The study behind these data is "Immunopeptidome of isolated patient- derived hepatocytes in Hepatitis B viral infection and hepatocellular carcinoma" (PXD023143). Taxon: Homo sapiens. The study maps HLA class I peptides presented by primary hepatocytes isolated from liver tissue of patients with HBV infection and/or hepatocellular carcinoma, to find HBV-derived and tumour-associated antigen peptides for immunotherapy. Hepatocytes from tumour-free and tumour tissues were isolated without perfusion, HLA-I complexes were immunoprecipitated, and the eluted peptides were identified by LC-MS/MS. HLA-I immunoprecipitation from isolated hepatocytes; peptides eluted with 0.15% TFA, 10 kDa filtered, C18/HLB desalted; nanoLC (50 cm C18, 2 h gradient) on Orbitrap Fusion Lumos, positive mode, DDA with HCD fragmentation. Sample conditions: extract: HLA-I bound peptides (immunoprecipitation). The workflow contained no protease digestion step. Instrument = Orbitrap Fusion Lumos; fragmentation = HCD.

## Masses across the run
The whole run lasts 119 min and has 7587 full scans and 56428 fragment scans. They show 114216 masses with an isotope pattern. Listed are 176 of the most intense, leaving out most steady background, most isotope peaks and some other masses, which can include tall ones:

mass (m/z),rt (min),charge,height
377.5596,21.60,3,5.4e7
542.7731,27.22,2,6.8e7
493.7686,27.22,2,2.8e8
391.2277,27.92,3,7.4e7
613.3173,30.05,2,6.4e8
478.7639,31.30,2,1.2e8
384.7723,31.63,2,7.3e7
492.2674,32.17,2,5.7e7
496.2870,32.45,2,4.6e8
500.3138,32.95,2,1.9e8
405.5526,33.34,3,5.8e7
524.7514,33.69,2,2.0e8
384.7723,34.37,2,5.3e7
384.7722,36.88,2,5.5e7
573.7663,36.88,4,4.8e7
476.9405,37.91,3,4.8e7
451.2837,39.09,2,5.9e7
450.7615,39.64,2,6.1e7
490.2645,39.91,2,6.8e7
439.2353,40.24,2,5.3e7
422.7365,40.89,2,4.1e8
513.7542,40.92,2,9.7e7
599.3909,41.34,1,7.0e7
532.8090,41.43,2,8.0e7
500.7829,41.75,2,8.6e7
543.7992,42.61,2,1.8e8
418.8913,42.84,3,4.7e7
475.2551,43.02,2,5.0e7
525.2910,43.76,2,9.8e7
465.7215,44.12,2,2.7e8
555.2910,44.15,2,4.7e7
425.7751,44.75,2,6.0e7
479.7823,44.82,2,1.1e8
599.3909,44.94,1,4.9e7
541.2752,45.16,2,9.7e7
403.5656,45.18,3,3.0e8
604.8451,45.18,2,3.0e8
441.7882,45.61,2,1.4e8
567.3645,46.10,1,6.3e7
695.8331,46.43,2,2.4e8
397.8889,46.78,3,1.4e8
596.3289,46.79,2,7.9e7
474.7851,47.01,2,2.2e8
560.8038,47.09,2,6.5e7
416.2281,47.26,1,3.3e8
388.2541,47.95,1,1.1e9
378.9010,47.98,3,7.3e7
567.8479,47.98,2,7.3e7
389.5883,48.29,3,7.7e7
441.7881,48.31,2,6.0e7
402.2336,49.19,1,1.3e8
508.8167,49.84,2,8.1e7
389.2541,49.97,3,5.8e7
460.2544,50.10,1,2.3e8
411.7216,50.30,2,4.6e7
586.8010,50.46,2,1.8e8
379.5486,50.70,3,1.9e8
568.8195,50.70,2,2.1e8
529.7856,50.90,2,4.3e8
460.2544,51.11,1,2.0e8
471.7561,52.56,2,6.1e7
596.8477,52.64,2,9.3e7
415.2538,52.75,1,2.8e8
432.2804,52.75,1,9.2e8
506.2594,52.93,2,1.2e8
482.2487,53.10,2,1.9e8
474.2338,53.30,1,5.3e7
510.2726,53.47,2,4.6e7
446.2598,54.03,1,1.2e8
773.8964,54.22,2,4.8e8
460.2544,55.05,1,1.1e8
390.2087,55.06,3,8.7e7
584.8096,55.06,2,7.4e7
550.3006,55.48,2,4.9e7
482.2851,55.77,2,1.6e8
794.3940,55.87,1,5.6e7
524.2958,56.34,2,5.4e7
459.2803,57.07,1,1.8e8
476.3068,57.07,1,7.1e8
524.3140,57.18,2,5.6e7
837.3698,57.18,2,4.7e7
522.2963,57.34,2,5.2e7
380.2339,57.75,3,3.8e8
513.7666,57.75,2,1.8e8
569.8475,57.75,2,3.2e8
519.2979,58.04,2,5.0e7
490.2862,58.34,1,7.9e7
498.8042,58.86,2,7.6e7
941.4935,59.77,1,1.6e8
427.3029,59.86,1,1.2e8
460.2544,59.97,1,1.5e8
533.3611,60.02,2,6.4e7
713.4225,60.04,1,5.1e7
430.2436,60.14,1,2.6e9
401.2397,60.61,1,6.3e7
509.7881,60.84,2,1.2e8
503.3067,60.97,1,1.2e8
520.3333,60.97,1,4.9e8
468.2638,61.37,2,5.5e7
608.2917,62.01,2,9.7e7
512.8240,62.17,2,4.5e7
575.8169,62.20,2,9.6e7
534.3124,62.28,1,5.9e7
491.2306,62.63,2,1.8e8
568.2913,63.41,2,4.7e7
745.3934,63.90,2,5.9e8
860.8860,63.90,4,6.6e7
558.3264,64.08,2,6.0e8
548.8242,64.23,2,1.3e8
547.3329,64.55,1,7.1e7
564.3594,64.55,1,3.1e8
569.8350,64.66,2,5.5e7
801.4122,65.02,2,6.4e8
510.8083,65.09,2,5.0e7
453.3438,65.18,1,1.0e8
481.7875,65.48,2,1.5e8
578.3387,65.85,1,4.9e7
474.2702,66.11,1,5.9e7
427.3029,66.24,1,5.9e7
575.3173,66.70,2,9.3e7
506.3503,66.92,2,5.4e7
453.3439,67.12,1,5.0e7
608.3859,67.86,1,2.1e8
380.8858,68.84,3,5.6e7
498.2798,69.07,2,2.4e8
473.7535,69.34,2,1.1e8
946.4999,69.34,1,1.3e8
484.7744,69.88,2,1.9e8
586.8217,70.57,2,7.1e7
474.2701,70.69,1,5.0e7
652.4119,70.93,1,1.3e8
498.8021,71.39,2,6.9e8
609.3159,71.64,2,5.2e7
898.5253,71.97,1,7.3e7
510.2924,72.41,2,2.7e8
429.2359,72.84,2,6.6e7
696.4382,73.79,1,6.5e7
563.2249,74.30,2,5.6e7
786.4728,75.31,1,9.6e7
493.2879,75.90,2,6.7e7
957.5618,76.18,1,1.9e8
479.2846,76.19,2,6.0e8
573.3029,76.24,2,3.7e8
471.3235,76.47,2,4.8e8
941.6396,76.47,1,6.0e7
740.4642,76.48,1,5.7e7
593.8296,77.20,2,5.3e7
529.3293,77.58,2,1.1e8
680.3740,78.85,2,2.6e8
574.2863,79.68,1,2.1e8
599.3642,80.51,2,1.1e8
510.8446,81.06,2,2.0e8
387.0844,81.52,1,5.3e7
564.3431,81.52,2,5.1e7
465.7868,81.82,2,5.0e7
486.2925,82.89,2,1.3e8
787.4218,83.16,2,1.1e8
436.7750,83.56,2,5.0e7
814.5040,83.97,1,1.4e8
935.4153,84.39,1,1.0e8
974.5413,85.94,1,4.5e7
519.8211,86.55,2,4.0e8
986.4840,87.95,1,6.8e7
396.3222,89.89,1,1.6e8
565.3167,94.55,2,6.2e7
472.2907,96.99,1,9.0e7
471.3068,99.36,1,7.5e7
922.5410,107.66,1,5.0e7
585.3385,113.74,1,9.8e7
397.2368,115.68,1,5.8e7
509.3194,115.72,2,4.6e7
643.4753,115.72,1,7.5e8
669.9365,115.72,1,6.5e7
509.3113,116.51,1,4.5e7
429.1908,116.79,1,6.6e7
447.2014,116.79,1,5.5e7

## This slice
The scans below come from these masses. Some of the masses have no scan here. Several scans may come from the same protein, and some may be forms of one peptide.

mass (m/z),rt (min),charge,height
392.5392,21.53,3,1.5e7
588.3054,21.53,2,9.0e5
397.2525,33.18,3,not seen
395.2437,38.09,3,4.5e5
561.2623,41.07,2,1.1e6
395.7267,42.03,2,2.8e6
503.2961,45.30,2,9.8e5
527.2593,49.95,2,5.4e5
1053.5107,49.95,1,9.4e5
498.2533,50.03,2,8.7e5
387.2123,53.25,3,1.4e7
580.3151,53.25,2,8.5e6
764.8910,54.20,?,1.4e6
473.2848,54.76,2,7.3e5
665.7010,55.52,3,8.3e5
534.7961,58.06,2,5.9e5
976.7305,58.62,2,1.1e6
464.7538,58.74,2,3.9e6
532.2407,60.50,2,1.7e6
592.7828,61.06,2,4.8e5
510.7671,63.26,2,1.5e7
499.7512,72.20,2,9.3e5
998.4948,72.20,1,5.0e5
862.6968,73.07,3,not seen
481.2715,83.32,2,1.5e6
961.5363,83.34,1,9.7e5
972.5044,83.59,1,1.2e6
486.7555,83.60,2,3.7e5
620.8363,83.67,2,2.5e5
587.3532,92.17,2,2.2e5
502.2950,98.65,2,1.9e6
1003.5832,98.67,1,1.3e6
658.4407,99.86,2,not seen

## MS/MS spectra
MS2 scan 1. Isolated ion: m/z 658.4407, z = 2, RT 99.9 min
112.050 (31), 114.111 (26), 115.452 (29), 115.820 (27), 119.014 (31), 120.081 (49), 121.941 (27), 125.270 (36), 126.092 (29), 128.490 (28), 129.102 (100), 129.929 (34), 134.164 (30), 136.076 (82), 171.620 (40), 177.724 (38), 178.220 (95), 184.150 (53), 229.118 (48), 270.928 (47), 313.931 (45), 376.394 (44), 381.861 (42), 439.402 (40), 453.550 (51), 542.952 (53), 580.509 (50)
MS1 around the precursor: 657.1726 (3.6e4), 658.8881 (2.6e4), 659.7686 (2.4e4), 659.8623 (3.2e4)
Peak annotations: none made
Top candidate: none found

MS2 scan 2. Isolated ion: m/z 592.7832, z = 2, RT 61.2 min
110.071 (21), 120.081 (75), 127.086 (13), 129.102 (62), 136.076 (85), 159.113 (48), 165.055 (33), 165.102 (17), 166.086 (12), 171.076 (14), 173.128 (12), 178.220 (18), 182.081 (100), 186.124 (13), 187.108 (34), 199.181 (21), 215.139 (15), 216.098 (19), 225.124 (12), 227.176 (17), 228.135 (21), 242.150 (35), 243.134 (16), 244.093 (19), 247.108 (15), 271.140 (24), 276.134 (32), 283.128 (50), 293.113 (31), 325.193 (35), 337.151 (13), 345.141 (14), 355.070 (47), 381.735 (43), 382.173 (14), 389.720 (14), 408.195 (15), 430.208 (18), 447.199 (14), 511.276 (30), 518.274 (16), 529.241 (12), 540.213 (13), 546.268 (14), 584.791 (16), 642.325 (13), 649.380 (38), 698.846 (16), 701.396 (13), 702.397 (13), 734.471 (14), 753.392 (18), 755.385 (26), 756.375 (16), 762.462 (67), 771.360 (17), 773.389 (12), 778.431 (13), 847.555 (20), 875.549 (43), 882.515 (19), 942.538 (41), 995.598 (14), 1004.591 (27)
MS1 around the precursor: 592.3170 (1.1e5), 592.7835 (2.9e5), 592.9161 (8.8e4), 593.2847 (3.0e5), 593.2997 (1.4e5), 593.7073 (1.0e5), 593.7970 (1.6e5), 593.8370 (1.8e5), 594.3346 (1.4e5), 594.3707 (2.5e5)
Peak annotations: 182.081 (y1) | 136.076 (imm Y) | 120.081 (imm F) | 283.128 (y2) | 276.134 (b2) | 755.385 (b7-H2O) | 271.140 (int NGV) | 518.274 (a5) | 756.375 (b7-NH3) | 345.141 (int NET) | 546.268 (b5) | 447.199 (b4) | 642.325 (b6-NH3) | 773.389 (b7) | 529.241 (b5-NH3)
Top candidate: FQNGVLNETY (99%)
Protein: Aryl hydrocarbon receptor (AHR, P35869)

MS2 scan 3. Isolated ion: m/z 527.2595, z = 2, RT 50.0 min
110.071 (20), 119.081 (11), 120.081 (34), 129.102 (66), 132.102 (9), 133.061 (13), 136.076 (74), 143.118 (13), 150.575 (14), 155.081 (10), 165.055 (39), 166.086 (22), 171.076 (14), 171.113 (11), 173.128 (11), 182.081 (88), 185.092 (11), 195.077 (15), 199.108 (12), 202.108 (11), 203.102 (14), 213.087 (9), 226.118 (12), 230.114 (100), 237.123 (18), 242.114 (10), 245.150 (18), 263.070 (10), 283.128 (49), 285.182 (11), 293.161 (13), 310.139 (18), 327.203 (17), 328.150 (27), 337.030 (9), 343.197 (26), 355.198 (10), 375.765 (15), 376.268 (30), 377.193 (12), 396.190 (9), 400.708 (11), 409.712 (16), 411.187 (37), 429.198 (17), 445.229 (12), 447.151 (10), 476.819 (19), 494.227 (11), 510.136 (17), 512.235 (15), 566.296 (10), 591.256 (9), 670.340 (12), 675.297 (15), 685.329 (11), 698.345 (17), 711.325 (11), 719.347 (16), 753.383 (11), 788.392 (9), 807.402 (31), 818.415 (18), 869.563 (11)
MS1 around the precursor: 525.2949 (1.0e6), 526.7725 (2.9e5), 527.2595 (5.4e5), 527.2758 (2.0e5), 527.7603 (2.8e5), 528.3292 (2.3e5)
Peak annotations: 230.114 (b2) | 182.081 (y1) | 136.076 (imm Y) | 283.128 (y2) | 328.150 (int PTE) | 343.197 (b3) | 310.139 (int PTE-H2O) | 429.198 (int PTET) | 670.340 (b6) | 753.383 (b7-H2O) | 711.325 (y6) | 213.087 (b2-NH3)
Top candidate: TQIPTETTY (99%)
Protein: Nuclear apoptosis-inducing factor 1 (NAIF1, Q69YI7)

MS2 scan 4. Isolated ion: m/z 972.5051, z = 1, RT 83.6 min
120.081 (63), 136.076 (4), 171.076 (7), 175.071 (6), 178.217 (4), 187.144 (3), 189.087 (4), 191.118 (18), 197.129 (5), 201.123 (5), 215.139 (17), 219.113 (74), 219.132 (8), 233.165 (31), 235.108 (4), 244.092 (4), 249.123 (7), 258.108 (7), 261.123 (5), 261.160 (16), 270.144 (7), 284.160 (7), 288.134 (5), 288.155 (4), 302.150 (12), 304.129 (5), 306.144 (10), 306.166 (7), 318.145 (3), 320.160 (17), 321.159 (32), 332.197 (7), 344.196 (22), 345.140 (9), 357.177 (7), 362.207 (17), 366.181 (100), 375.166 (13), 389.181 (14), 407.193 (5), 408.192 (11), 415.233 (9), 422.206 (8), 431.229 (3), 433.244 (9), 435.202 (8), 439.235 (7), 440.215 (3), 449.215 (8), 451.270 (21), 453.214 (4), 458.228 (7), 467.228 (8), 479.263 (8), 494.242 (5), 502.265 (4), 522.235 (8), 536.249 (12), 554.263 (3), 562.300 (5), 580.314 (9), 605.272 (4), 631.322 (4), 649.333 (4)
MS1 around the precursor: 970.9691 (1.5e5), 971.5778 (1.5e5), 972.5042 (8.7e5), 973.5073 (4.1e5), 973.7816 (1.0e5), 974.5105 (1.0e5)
Peak annotations: 366.181 (b3) | 219.113 (b2) | 120.081 (imm F) | 344.196 (int FIT-H2O) | 451.270 (a4) | 191.118 (a2) | 362.207 (int FIT) | 433.244 (int AFIT) | 580.314 (b5) | 219.132 (y2) | 479.263 (b4) | 306.166 (y3) | 332.197 (int AFI) | 562.300 (b5-H2O) | 201.123 (y2-H2O) | 494.242 (y5) | 288.155 (y3-H2O) | 649.333 (b6-H2O)
Top candidate: FAFITSSSL (99%)
Protein: DmX-like protein 2 (DMXL2, Q8TDJ6)

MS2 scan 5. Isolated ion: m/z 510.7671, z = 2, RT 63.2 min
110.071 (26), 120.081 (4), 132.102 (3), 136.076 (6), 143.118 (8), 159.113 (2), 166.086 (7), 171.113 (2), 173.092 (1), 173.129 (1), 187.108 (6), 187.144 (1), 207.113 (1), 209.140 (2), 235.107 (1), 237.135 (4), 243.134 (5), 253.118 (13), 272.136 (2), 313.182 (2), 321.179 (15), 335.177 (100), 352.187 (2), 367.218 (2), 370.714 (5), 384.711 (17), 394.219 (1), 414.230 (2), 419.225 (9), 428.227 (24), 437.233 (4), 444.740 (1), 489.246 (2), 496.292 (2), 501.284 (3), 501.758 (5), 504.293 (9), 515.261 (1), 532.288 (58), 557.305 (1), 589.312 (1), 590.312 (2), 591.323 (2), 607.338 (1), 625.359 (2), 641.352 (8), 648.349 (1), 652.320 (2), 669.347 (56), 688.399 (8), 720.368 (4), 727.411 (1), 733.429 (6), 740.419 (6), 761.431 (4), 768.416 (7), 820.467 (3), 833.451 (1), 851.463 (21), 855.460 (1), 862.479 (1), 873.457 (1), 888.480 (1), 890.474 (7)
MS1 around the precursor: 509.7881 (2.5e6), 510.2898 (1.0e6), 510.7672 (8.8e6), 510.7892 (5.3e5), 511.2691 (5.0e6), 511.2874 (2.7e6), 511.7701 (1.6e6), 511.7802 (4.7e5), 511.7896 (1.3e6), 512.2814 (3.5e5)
Peak annotations: 335.177 (b5++) | 532.288 (b4) | 669.347 (b5) | 110.071 (imm H) | 428.227 (b7++) | 384.711 (b6++) | 253.118 (y2) | 419.225 (b7-H2O++) | 504.293 (a4) | 641.352 (a5) | 166.086 (y1) | 768.416 (b6) | 187.108 (int VS) | 740.419 (a6) | 501.758 (p-H2O++) | 237.135 (int HV) | 120.081 (imm F) | 159.113 (int VS-CO) | 652.320 (b5-NH3) | 272.136 (b2) | 489.246 (y4) | 352.187 (y3) | 209.140 (int HV-CO) | 235.107 (y2-H2O) | 515.261 (b4-NH3)
Top candidate: RDFIHVSF (99%)
Protein: Diacylglycerol lipase-beta (DAGLB, Q8NCG7)
Likely also present: GLYGRTIEL/2 at m/z 511.29, with 132.102 (y1) | 171.113 (b2) | 648.349 (b6) | 688.399 (y6) | 761.431 (b7) | 851.463 (y7) | 890.474 (b8)

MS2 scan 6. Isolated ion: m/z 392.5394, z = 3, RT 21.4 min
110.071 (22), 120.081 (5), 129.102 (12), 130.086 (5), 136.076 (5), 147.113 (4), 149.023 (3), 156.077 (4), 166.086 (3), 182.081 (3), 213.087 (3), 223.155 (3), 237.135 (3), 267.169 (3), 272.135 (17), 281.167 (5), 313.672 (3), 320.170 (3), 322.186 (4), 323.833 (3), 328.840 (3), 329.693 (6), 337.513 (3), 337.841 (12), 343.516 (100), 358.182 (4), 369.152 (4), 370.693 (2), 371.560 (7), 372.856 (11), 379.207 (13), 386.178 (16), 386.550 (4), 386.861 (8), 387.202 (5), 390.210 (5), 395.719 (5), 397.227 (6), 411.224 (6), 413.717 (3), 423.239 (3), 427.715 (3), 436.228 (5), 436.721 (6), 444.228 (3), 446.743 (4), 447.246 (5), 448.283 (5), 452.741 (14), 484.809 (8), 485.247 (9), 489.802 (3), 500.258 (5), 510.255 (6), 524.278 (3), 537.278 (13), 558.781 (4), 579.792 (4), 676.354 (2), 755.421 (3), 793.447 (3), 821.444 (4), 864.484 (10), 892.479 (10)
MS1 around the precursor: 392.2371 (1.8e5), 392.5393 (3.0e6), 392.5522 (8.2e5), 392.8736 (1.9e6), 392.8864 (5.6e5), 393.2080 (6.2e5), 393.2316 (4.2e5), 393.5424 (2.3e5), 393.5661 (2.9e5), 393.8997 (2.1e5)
Peak annotations: 272.135 (b2) | 386.178 (b3) | 452.741 (y7++) | 537.278 (y4) | 386.861 (p-NH3+++) | 510.255 (y8++) | 387.202 (y6-NH3++) | 120.081 (imm F) | 395.719 (y6++) | 358.182 (a3) | 322.186 (y2) | 369.152 (b3-NH3) | 320.170 (b5++) | 427.715 (b7++) | 444.228 (y7-NH3++) | 166.086 (y1) | 423.239 (y3) | 676.354 (y5-NH3)
Top candidate: RDNPRNTRF (99%)
Protein: Pre-mRNA-splicing factor CWC22 homolog (CWC22, Q9HCG8)

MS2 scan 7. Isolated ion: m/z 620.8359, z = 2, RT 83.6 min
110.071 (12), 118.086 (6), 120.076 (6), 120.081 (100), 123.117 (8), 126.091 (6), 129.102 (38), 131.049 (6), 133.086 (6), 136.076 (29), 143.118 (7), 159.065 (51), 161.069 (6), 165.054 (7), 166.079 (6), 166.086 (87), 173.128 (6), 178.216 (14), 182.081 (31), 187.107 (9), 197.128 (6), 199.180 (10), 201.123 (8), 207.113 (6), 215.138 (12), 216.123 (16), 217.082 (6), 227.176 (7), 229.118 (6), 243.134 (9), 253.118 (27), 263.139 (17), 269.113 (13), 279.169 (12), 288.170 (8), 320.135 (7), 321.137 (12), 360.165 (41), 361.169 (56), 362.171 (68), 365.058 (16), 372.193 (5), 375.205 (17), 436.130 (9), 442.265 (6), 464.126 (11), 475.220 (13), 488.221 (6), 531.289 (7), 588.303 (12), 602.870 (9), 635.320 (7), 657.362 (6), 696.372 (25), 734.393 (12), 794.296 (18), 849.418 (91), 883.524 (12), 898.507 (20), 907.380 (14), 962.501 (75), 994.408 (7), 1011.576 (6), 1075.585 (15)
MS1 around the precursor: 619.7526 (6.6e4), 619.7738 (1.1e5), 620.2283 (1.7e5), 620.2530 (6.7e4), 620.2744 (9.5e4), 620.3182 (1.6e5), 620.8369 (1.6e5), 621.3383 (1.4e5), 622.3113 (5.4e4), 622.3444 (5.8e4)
Peak annotations: 120.081 (imm F) | 849.418 (b7) | 166.086 (y1) | 962.501 (b8) | 136.076 (imm Y) | 898.507 (b8-CH4SO) | 375.205 (b3) | 1075.585 (b9) | 475.220 (int PYVD) | 279.169 (y2) | 734.393 (b6) | 588.303 (int PYVDI) | 635.320 (b5)
Top candidate: KVM(ox)PYVDILF (99%)
Protein: Adenosine kinase (ADK, P55263)

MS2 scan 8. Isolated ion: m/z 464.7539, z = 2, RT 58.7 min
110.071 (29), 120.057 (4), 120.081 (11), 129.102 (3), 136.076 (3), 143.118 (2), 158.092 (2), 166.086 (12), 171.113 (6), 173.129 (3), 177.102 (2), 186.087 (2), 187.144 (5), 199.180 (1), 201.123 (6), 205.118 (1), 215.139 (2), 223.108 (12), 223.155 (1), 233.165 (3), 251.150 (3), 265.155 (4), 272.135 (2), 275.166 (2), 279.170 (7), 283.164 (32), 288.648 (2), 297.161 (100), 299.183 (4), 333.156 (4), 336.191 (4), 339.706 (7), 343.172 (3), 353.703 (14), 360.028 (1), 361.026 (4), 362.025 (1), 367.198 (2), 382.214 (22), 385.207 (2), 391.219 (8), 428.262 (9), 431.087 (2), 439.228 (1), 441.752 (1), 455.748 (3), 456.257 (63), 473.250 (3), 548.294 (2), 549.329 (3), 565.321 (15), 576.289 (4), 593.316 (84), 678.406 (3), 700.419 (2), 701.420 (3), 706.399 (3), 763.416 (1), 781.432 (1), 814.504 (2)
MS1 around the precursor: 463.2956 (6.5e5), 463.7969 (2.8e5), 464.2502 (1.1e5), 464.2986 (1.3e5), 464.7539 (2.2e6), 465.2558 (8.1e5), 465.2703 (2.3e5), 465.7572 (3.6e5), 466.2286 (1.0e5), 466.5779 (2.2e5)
Peak annotations: 297.161 (b5++) | 593.316 (b5) | 456.257 (b4) | 110.071 (imm H) | 382.214 (b7++) | 565.321 (a5) | 353.703 (b6++) | 223.108 (y2) | 166.086 (y1) | 120.081 (imm F) | 428.262 (a4) | 171.113 (int LG) | 336.191 (y3) | 576.289 (b5-NH3) | 706.399 (b6) | 455.748 (p-H2O++) | 251.150 (int LH) | 343.172 (b3) | 678.406 (a6) | 473.250 (y4) | 288.648 (b5-NH3++) | 272.135 (b2) | 143.118 (int LG-CO) | 439.228 (b4-NH3) | 763.416 (b7) | 223.155 (int LH-CO)
Top candidate: RDALHLGF (99%)
Protein: mRNA decay activator protein ZFP36L2 (ZFP36L2, P47974)

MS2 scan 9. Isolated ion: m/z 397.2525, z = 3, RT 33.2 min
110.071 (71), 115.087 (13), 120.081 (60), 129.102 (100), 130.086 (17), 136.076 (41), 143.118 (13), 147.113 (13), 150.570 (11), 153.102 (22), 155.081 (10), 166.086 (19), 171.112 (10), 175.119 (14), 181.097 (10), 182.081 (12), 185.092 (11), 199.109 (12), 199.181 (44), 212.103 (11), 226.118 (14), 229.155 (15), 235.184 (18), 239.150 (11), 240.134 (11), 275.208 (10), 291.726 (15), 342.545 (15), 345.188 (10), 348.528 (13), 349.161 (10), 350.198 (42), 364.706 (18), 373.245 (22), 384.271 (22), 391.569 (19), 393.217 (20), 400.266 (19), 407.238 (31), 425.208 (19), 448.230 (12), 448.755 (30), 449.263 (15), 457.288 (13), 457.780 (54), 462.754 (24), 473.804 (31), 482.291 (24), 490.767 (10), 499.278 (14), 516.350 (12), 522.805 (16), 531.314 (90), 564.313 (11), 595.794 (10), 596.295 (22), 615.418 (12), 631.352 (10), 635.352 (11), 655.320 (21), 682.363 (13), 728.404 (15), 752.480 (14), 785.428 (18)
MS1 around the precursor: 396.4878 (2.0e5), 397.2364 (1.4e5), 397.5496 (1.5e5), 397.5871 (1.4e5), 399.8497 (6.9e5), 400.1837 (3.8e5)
Peak annotations: 129.102 (y1-H2O) | 110.071 (imm H) | 199.181 (a2) | 482.291 (y8++) | 130.086 (y1-NH3) | 752.480 (y6) | 147.113 (y1) | 615.418 (y5) | 516.350 (y4) | 275.208 (y2)
Top candidate: LLPNHVLQKK (99%)
Protein: Poly(A) polymerase alpha (PAPOLA, P51003)

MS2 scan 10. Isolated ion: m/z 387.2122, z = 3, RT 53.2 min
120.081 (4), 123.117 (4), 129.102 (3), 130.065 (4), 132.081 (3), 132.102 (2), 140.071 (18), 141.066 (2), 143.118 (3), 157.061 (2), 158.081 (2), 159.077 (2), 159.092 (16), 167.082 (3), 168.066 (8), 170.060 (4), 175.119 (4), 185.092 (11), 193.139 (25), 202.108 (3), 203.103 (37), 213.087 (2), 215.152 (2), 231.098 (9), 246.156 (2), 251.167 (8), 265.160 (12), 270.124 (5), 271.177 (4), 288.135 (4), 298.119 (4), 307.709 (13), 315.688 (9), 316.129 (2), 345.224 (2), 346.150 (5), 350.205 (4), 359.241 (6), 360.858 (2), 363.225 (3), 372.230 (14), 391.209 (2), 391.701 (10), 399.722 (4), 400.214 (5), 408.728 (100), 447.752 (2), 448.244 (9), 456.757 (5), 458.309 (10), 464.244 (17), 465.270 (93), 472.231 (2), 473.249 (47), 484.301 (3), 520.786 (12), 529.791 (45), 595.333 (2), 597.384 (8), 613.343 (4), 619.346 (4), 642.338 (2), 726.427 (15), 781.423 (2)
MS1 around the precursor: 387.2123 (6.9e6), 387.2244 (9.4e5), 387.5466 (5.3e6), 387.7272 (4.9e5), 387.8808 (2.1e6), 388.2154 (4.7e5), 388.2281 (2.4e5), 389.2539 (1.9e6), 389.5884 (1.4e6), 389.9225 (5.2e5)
Peak annotations: 465.270 (y7++) | 529.791 (y8++) | 203.103 (a2) | 159.092 (imm W) | 726.427 (y6-NH3) | 372.230 (y6++) | 307.709 (y5++) | 520.786 (y8-H2O++) | 458.309 (y4) | 231.098 (b2) | 597.384 (y5-NH3) | 359.241 (y3) | 456.757 (y7-NH3++) | 288.135 (int EW-CO) | 271.177 (y2-NH3) | 298.119 (int EW-H2O) | 363.225 (y6-H2O++) | 213.087 (b2-H2O) | 316.129 (int EW) | 132.102 (y1) | 472.231 (int WER)
Top candidate: TEWERVARL (99%)
Protein: Clathrin light chain A (CLTA, P09496)

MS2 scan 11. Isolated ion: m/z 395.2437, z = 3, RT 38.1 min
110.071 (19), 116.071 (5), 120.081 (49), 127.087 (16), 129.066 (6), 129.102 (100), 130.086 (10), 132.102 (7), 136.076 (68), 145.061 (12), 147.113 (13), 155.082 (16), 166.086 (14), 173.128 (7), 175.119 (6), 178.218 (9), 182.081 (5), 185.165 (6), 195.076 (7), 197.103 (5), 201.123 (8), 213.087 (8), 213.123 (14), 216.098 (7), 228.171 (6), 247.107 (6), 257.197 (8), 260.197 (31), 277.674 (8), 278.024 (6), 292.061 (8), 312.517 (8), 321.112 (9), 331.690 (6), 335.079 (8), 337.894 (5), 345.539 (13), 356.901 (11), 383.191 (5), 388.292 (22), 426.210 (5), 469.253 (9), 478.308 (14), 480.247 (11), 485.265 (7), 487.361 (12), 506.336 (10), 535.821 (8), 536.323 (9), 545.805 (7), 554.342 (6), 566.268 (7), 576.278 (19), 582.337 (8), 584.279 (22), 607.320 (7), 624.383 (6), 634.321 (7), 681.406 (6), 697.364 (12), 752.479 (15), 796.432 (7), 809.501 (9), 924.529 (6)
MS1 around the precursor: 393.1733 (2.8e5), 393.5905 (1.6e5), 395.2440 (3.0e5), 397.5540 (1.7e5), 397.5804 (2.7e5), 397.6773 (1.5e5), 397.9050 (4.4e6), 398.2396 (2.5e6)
Peak annotations: 260.197 (y2) | 388.292 (y3) | 584.279 (b6) | 697.364 (b7) | 487.361 (y4) | 145.061 (a2) | 356.901 (y10+++) | 506.336 (y9++) | 566.268 (b6-H2O) | 796.432 (b8) | 132.102 (y1) | 924.529 (b9) | 426.210 (b4) | 337.894 (y9+++)
Top candidate: DGPRASLVKKL (99%)
Protein: Protein FAM110C (FAM110C, Q1W6H9)

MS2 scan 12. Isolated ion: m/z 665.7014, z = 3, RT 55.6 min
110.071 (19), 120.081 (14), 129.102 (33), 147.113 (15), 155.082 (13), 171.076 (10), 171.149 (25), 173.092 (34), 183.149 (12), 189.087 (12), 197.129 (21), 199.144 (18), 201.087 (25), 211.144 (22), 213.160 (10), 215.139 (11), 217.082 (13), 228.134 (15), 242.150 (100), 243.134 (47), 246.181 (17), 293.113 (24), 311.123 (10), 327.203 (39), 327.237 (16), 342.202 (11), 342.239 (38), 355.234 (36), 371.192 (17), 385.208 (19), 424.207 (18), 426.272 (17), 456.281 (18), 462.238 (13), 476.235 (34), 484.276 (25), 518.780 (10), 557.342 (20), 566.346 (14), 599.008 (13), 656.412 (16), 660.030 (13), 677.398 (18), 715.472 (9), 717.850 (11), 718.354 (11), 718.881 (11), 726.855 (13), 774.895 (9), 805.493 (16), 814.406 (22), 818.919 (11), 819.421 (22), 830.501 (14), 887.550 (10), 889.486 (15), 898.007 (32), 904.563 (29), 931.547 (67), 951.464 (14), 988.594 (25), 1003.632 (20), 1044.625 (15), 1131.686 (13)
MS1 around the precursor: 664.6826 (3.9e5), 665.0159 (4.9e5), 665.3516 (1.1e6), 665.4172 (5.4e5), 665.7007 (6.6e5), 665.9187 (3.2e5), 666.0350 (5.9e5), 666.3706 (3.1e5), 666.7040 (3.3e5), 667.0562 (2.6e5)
Peak annotations: 931.547 (y9) | 342.239 (y3-NH3) | 476.235 (b9++) | 173.092 (a2) | 129.102 (y1-H2O) | 898.007 (y17++) | 201.087 (b2) | 814.406 (b8) | 110.071 (imm H) | 246.181 (y2) | 889.486 (y17-NH3++) | 1044.625 (y10) | 147.113 (y1) | 951.464 (b9) | 830.501 (y8) | 726.855 (b14++) | 599.008 (y17+++) | 660.030 (p-NH3+++) | 718.354 (b14-H2O++ iso1) | 717.850 (b14-H2O++) | 818.919 (b16++) | 715.472 (y7)
Top candidate: AESGNKVQHITDATLAIVK (99%)
Protein: Acylglycerol kinase, mitochondrial (AGK, Q53H12)

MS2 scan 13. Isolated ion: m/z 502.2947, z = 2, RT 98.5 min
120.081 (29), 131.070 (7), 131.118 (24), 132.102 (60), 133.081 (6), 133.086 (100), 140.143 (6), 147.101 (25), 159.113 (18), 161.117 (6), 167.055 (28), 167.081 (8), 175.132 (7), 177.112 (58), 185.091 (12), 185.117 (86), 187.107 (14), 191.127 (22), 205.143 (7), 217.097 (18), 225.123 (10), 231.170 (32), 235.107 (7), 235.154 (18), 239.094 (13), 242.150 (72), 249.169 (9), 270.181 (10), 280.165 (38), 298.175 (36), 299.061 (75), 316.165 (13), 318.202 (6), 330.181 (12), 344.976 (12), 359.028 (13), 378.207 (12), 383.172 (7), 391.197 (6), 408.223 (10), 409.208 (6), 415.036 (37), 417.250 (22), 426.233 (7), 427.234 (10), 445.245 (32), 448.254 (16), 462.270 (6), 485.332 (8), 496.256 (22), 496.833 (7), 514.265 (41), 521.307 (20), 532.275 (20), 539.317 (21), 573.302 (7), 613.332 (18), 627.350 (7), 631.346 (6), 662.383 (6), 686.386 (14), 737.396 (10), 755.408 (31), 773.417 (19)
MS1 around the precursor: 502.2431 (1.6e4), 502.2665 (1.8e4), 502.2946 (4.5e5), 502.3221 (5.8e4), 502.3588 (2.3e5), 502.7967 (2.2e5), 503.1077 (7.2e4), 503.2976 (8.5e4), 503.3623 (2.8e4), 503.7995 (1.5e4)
Peak annotations: 242.150 (b2) | 132.102 (y1) | 280.165 (int PSI-H2O) | 298.175 (int PSI) | 445.245 (int PSIF) | 231.170 (y2) | 755.408 (b7-H2O) | 120.081 (imm F) | 539.317 (b5) | 532.275 (int PSIFS) | 521.307 (b5-H2O) | 773.417 (b7) | 686.386 (b6) | 225.123 (b2-NH3) | 408.223 (b4-H2O) | 426.233 (b4) | 409.208 (b4-NH3) | 631.346 (int PSIFSV) | 318.202 (y3)
Top candidate: LQPSIFSVL (99%)
Protein: Organic solute transporter subunit alpha (SLC51A, Q86UW1)

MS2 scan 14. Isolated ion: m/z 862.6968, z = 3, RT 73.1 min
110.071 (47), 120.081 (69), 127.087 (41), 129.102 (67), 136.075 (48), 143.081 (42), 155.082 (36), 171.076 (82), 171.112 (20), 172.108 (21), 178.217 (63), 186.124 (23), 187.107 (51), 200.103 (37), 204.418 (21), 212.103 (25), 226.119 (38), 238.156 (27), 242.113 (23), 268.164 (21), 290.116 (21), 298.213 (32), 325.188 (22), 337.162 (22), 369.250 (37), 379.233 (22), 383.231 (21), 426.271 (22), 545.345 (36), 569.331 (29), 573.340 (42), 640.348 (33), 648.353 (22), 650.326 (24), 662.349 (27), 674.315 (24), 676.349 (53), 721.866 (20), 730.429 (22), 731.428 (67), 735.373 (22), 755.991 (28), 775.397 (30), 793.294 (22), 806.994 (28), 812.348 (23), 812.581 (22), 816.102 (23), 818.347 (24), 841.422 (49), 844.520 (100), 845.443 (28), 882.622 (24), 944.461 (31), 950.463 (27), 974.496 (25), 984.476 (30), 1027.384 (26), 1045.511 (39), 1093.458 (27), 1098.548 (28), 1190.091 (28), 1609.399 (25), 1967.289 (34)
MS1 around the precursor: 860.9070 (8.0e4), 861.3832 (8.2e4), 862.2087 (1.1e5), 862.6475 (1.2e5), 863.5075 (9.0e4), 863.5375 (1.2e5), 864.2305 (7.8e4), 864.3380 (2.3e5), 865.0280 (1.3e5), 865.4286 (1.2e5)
Peak annotations: none made
Top candidate: no reliable match

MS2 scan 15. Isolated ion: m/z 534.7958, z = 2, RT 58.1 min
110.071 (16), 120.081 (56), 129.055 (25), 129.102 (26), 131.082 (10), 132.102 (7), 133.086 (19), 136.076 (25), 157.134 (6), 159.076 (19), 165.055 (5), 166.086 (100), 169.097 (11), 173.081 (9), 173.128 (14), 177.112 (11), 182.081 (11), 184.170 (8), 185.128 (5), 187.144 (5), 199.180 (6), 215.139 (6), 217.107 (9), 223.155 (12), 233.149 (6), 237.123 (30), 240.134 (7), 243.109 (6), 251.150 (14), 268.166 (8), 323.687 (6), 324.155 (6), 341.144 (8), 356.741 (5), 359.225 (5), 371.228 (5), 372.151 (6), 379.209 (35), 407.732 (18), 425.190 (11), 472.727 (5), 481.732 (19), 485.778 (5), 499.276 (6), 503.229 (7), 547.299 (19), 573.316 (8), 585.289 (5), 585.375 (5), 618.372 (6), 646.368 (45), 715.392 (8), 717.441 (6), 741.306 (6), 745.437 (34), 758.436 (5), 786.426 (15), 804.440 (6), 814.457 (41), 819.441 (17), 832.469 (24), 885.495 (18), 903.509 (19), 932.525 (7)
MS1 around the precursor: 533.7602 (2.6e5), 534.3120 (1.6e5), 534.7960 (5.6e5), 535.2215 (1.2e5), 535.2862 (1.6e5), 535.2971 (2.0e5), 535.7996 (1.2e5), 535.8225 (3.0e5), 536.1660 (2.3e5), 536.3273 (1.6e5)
Peak annotations: 166.086 (y1) | 120.081 (imm F) | 646.368 (b6) | 814.457 (b8-H2O) | 379.209 (b3) | 745.437 (b7) | 237.123 (y2) | 832.469 (b8) | 903.509 (b9) | 159.076 (int SA) | 547.299 (b5) | 885.495 (b9-H2O) | 407.732 (b8-H2O++) | 110.071 (imm H) | 169.097 (int PA) | 131.082 (int SA-CO) | 268.166 (int PAV) | 324.155 (y3) | 618.372 (a6) | 323.687 (b6++) | 717.441 (a7)
Top candidate: LQHPAVVSAF (98%)
Protein: GPI-specific phospholipase A2-like PGAP3 (PGAP3, Q96FM1)

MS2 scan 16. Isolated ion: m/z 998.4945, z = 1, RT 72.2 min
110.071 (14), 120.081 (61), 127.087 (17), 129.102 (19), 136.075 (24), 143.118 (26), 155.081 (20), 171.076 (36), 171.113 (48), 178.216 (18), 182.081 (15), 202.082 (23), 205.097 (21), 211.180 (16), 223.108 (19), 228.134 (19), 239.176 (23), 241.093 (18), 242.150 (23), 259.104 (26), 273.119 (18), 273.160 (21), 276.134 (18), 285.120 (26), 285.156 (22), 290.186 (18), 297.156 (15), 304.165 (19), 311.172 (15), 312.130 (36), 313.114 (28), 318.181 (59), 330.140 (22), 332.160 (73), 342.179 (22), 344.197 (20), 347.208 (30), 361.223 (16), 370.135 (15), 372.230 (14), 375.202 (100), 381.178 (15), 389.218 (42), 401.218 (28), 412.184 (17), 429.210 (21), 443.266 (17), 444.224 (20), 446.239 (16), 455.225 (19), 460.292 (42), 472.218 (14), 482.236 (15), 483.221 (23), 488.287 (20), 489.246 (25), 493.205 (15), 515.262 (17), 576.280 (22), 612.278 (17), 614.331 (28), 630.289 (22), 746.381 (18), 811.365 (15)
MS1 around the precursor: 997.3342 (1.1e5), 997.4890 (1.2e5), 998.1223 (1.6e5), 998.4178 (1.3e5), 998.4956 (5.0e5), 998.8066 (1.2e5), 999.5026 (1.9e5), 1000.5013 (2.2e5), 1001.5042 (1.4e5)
Peak annotations: 375.202 (b4) | 120.081 (imm F) | 318.181 (b3) | 171.113 (b2) | 460.292 (a5) | 347.208 (a4) | 259.104 (int GNS) | 143.118 (a2) | 136.075 (imm Y) | 330.140 (int GNSA) | 285.156 (int LGN) | 342.179 (int GLGN) | 488.287 (b5) | 228.134 (int GLG) | 304.165 (int VFG) | 746.381 (b8) | 273.119 (int NSA) | 241.093 (int GNS-H2O) | 290.186 (a3) | 182.081 (y1) | 493.205 (y5-H2O) | 811.365 (y8-NH3)
Top candidate: AVFGLGNSAY (90%)
Protein: S-adenosyl-L-methionine-dependent tRNA 4-demethylwyosine synthase TYW1B (TYW1B, Q6NUM6) (or a close relative)

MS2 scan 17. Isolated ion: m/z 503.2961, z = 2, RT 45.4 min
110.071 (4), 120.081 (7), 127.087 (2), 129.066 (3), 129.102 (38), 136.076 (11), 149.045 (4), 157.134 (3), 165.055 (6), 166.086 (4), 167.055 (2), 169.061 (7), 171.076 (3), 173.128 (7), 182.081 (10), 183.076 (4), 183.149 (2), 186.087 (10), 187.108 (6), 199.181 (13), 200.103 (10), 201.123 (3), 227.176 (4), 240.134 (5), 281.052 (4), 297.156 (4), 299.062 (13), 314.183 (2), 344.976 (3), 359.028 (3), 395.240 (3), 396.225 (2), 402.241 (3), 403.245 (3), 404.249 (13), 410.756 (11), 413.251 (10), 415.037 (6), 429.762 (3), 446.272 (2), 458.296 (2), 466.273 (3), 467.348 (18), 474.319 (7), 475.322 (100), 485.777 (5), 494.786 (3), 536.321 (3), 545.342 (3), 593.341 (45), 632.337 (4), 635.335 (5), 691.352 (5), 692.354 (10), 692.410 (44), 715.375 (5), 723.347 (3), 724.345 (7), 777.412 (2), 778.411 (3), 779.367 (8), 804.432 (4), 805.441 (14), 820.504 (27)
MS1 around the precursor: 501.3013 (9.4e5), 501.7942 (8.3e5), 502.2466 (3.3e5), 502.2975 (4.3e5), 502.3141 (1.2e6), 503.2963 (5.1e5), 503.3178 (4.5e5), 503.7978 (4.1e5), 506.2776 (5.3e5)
Peak annotations: 593.341 (y5) | 692.410 (y6) | 820.504 (y7) | 410.756 (y7++) | 186.087 (b2) | 413.251 (b4) | 120.081 (imm F) | 169.061 (b2-NH3) | 166.086 (y1) | 297.156 (b3-NH3) | 494.786 (p-NH3++) | 402.241 (y7-NH3++) | 395.240 (b4-H2O) | 466.273 (y8-NH3++) | 536.321 (y4) | 396.225 (b4-NH3) | 314.183 (b3)
Top candidate: GQKVGTLRF (99%)
Protein: CAP-Gly domain-containing linker protein 4 (CLIP4, Q8N3C7)

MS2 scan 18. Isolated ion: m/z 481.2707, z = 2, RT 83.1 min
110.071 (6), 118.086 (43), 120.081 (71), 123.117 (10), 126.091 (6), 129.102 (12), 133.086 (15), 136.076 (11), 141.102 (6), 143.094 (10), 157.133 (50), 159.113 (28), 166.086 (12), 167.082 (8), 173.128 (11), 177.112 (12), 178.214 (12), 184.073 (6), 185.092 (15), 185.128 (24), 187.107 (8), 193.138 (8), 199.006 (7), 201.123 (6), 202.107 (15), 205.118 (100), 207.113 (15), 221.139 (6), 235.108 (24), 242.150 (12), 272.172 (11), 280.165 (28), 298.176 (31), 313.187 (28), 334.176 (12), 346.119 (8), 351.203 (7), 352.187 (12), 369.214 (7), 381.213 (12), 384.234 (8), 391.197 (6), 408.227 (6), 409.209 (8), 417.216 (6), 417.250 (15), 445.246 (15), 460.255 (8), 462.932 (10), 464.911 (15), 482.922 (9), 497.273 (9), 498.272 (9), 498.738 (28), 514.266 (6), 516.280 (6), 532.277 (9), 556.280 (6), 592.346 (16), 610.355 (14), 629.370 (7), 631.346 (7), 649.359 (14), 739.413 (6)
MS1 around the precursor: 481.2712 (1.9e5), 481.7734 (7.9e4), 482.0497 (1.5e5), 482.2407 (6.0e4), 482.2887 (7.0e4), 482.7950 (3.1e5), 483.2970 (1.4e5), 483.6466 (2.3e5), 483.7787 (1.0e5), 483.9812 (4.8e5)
Peak annotations: 205.118 (y2) | 120.081 (imm F) | 157.133 (a2) | 118.086 (y1) | 298.176 (int PSI) | 313.187 (b3) | 280.165 (int PSI-H2O) | 235.108 (int FS) | 185.128 (b2) | 592.346 (b6-H2O) | 185.092 (int PS) | 445.246 (int PSIF) | 207.113 (int FS-CO) | 610.355 (b6) | 649.359 (y6) | 352.187 (y3) | 334.176 (y3-H2O) | 242.150 (int LQ) | 173.128 (int SI-CO) | 532.277 (int PSIFS) | 497.273 (b5) | 167.082 (int PS-H2O) | 187.107 (y2-H2O) | 631.346 (y6-H2O) | 201.123 (int SI) | 739.413 (b7-H2O)
Top candidate: ALQPSIFSV (99%)
Protein: Organic solute transporter subunit alpha (SLC51A, Q86UW1)

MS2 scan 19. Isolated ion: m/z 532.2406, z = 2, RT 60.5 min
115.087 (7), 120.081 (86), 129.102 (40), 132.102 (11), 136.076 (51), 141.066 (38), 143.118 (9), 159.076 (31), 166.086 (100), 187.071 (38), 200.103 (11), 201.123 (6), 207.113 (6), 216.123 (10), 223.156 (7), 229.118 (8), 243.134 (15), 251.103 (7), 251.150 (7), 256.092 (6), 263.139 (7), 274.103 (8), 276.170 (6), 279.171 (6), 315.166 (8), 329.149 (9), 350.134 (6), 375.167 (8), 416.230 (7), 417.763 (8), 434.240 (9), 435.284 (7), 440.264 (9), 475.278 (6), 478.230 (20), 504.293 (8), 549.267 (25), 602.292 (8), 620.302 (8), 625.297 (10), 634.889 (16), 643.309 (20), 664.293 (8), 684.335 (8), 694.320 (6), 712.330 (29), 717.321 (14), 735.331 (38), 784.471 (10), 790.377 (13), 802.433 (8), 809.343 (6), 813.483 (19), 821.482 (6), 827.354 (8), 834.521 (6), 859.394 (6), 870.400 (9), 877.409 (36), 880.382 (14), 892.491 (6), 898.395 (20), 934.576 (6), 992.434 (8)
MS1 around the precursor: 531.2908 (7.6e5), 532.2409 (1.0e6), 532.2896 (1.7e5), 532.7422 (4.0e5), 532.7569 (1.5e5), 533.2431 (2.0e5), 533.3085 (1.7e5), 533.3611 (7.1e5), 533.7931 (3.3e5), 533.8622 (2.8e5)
Peak annotations: 166.086 (y1) | 120.081 (imm F) | 136.076 (imm Y) | 735.331 (b7) | 187.071 (b2) | 877.409 (y7) | 159.076 (a2) | 549.267 (b5) | 478.230 (int DSFK) | 898.395 (b8) | 643.309 (y5) | 717.321 (b7-H2O) | 880.382 (b8-H2O) | 790.377 (y6) | 625.297 (y5-H2O) | 434.240 (int SFKA) | 870.400 (a8) | 329.149 (y2) | 274.103 (b3) | 620.302 (b6) | 315.166 (int KAD) | 602.292 (b6-H2O) | 992.434 (y8) | 276.170 (int FK) | 859.394 (y7-H2O) | 256.092 (b3-H2O) | 350.134 (int DSF)
Top candidate: ADSFKADYF (99%)
Protein: Lysine-specific demethylase 5C (KDM5C, P41229)

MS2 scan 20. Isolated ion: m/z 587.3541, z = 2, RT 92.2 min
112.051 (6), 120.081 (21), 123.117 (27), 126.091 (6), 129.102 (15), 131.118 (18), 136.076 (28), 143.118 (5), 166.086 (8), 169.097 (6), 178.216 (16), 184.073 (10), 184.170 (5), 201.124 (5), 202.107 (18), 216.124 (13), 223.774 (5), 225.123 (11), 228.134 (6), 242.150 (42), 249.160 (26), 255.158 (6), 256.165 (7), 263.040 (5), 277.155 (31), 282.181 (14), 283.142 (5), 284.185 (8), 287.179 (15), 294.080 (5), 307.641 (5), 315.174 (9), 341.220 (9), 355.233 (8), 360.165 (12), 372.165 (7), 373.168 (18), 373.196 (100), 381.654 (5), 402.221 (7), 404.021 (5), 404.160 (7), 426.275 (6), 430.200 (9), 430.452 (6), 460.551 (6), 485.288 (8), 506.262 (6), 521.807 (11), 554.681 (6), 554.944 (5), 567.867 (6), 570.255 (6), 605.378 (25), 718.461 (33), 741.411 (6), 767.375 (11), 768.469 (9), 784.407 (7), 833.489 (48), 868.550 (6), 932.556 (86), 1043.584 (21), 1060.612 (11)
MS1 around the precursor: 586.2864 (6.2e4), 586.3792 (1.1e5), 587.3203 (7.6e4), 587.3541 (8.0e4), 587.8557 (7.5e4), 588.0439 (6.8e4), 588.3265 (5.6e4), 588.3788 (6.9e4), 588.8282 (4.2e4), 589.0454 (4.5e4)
Peak annotations: 932.556 (y8) | 833.489 (y7) | 242.150 (b2) | 718.461 (y6) | 605.378 (y5) | 120.081 (imm F) | 1043.584 (y9-NH3) | 1060.612 (y9) | 521.807 (y9-H2O++) | 225.123 (b2-NH3) | 341.220 (b3) | 166.086 (y1)
Top candidate: IQVDLGLLRF (99%)
Protein: Neuropilin-1 (NRP1, O14786)

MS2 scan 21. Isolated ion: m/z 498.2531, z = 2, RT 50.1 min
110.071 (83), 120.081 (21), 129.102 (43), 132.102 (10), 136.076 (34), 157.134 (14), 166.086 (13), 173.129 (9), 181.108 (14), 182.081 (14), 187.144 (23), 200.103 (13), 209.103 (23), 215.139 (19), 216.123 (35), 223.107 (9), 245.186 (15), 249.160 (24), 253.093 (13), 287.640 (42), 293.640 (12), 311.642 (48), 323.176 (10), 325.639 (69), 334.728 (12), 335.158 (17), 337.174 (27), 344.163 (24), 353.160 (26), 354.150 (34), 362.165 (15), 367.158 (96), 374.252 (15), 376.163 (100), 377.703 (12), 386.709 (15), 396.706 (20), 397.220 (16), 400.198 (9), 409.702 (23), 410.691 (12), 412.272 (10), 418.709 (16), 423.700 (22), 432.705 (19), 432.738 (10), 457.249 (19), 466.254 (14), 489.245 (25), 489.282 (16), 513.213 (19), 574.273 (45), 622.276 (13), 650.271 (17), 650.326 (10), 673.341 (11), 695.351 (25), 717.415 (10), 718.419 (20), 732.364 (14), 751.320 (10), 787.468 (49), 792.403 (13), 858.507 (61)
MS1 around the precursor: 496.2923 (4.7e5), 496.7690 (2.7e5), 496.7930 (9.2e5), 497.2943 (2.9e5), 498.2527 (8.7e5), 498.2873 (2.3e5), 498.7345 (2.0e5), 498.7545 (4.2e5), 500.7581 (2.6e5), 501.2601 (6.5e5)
Peak annotations: 376.163 (b6++) | 367.158 (b6-H2O++) | 110.071 (imm H) | 325.639 (b5++) | 489.245 (p-H2O++) | 423.700 (b7-H2O++) | 513.213 (b4) | 432.705 (b7++) | 650.271 (b5) | 245.186 (y2) | 466.254 (p-CH4SO++) | 253.093 (b2) | 622.276 (a5) | 132.102 (y1) | 751.320 (b6)
Top candidate: HDM(ox)LHTLL (99%)
Protein: Ubiquinone biosynthesis protein COQ4 homolog, mitochondrial (COQ4, Q9Y3A0)

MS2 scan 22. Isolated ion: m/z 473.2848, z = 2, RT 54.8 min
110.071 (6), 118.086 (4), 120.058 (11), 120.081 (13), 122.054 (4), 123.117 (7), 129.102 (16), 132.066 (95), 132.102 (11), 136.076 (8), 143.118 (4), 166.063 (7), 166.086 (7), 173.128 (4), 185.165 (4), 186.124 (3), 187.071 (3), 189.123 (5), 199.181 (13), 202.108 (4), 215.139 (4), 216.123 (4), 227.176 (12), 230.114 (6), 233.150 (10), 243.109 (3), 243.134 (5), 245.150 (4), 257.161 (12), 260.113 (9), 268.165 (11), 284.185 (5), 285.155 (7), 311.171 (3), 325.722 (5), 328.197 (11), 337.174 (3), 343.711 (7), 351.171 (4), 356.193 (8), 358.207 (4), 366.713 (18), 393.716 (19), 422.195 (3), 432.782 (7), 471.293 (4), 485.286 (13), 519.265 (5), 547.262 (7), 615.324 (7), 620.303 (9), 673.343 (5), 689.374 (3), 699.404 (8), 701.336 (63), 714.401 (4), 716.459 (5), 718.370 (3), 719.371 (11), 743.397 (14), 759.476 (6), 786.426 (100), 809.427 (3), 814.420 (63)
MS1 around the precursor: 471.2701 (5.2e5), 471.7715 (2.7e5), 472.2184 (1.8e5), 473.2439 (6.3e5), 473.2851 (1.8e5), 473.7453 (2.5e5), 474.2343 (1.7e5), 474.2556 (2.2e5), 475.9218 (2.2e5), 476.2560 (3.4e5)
Peak annotations: 132.102 (y1) | 233.150 (y2) | 230.114 (b2) | 716.459 (y6) | 358.207 (b3) | 471.293 (b4) | 215.139 (y2-H2O)
Top candidate: TQKLIETL (50%)
Protein: Poly(A) polymerase alpha (PAPOLA, P51003), if the peptide is right

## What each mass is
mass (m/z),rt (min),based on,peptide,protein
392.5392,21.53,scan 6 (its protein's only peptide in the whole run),RDNPRNTRF,CWC22 (rests on one peptide)
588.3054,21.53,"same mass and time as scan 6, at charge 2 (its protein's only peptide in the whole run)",RDNPRNTRF,CWC22 (rests on one peptide)
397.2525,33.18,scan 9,LLPNHVLQKK,PAPOLA
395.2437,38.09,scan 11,DGPRASLVKKL,FAM110C
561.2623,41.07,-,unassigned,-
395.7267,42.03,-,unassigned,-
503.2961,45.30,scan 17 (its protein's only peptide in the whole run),GQKVGTLRF,CLIP4 (rests on one peptide)
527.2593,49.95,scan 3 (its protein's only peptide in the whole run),TQIPTETTY,NAIF1 (rests on one peptide)
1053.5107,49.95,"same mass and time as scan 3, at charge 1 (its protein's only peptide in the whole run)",TQIPTETTY,NAIF1 (rests on one peptide)
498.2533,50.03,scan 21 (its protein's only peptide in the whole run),HDM(ox)LHTLL,COQ4 (rests on one peptide)
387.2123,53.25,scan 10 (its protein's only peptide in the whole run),TEWERVARL,CLTA (rests on one peptide)
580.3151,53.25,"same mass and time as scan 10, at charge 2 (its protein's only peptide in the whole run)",TEWERVARL,CLTA (rests on one peptide)
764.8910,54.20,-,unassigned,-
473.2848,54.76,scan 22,TQKLIETL (only a guess),"PAPOLA, if the peptide is right"
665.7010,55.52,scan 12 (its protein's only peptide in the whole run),AESGNKVQHITDATLAIVK,AGK (rests on one peptide)
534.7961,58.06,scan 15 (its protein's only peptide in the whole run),LQHPAVVSAF,PGAP3 (rests on one peptide)
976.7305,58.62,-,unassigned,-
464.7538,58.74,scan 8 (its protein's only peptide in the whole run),RDALHLGF,ZFP36L2 (rests on one peptide)
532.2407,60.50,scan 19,ADSFKADYF,KDM5C
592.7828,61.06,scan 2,FQNGVLNETY,AHR
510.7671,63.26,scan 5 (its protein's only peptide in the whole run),RDFIHVSF,DAGLB (rests on one peptide)
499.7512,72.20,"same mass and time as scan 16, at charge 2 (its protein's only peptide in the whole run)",AVFGLGNSAY,TYW1B (or a close relative) (rests on one peptide)
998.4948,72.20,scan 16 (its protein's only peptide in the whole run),AVFGLGNSAY,TYW1B (or a close relative) (rests on one peptide)
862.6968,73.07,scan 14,unassigned,-
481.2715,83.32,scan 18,ALQPSIFSV,SLC51A
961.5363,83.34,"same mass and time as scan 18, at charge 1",ALQPSIFSV,SLC51A
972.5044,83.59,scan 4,FAFITSSSL,DMXL2
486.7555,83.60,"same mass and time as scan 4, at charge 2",FAFITSSSL,DMXL2
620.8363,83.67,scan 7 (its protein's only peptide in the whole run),KVM(ox)PYVDILF,ADK (rests on one peptide)
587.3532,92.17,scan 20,IQVDLGLLRF,NRP1
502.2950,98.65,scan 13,LQPSIFSVL,SLC51A
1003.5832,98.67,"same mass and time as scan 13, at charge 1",LQPSIFSVL,SLC51A
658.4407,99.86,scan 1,unassigned,-

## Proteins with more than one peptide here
- Scans 13 and 18: 2 peptides of Organic solute transporter subunit alpha (SLC51A, Q86UW1). These scans cover residues 267-276 of its 340 residues.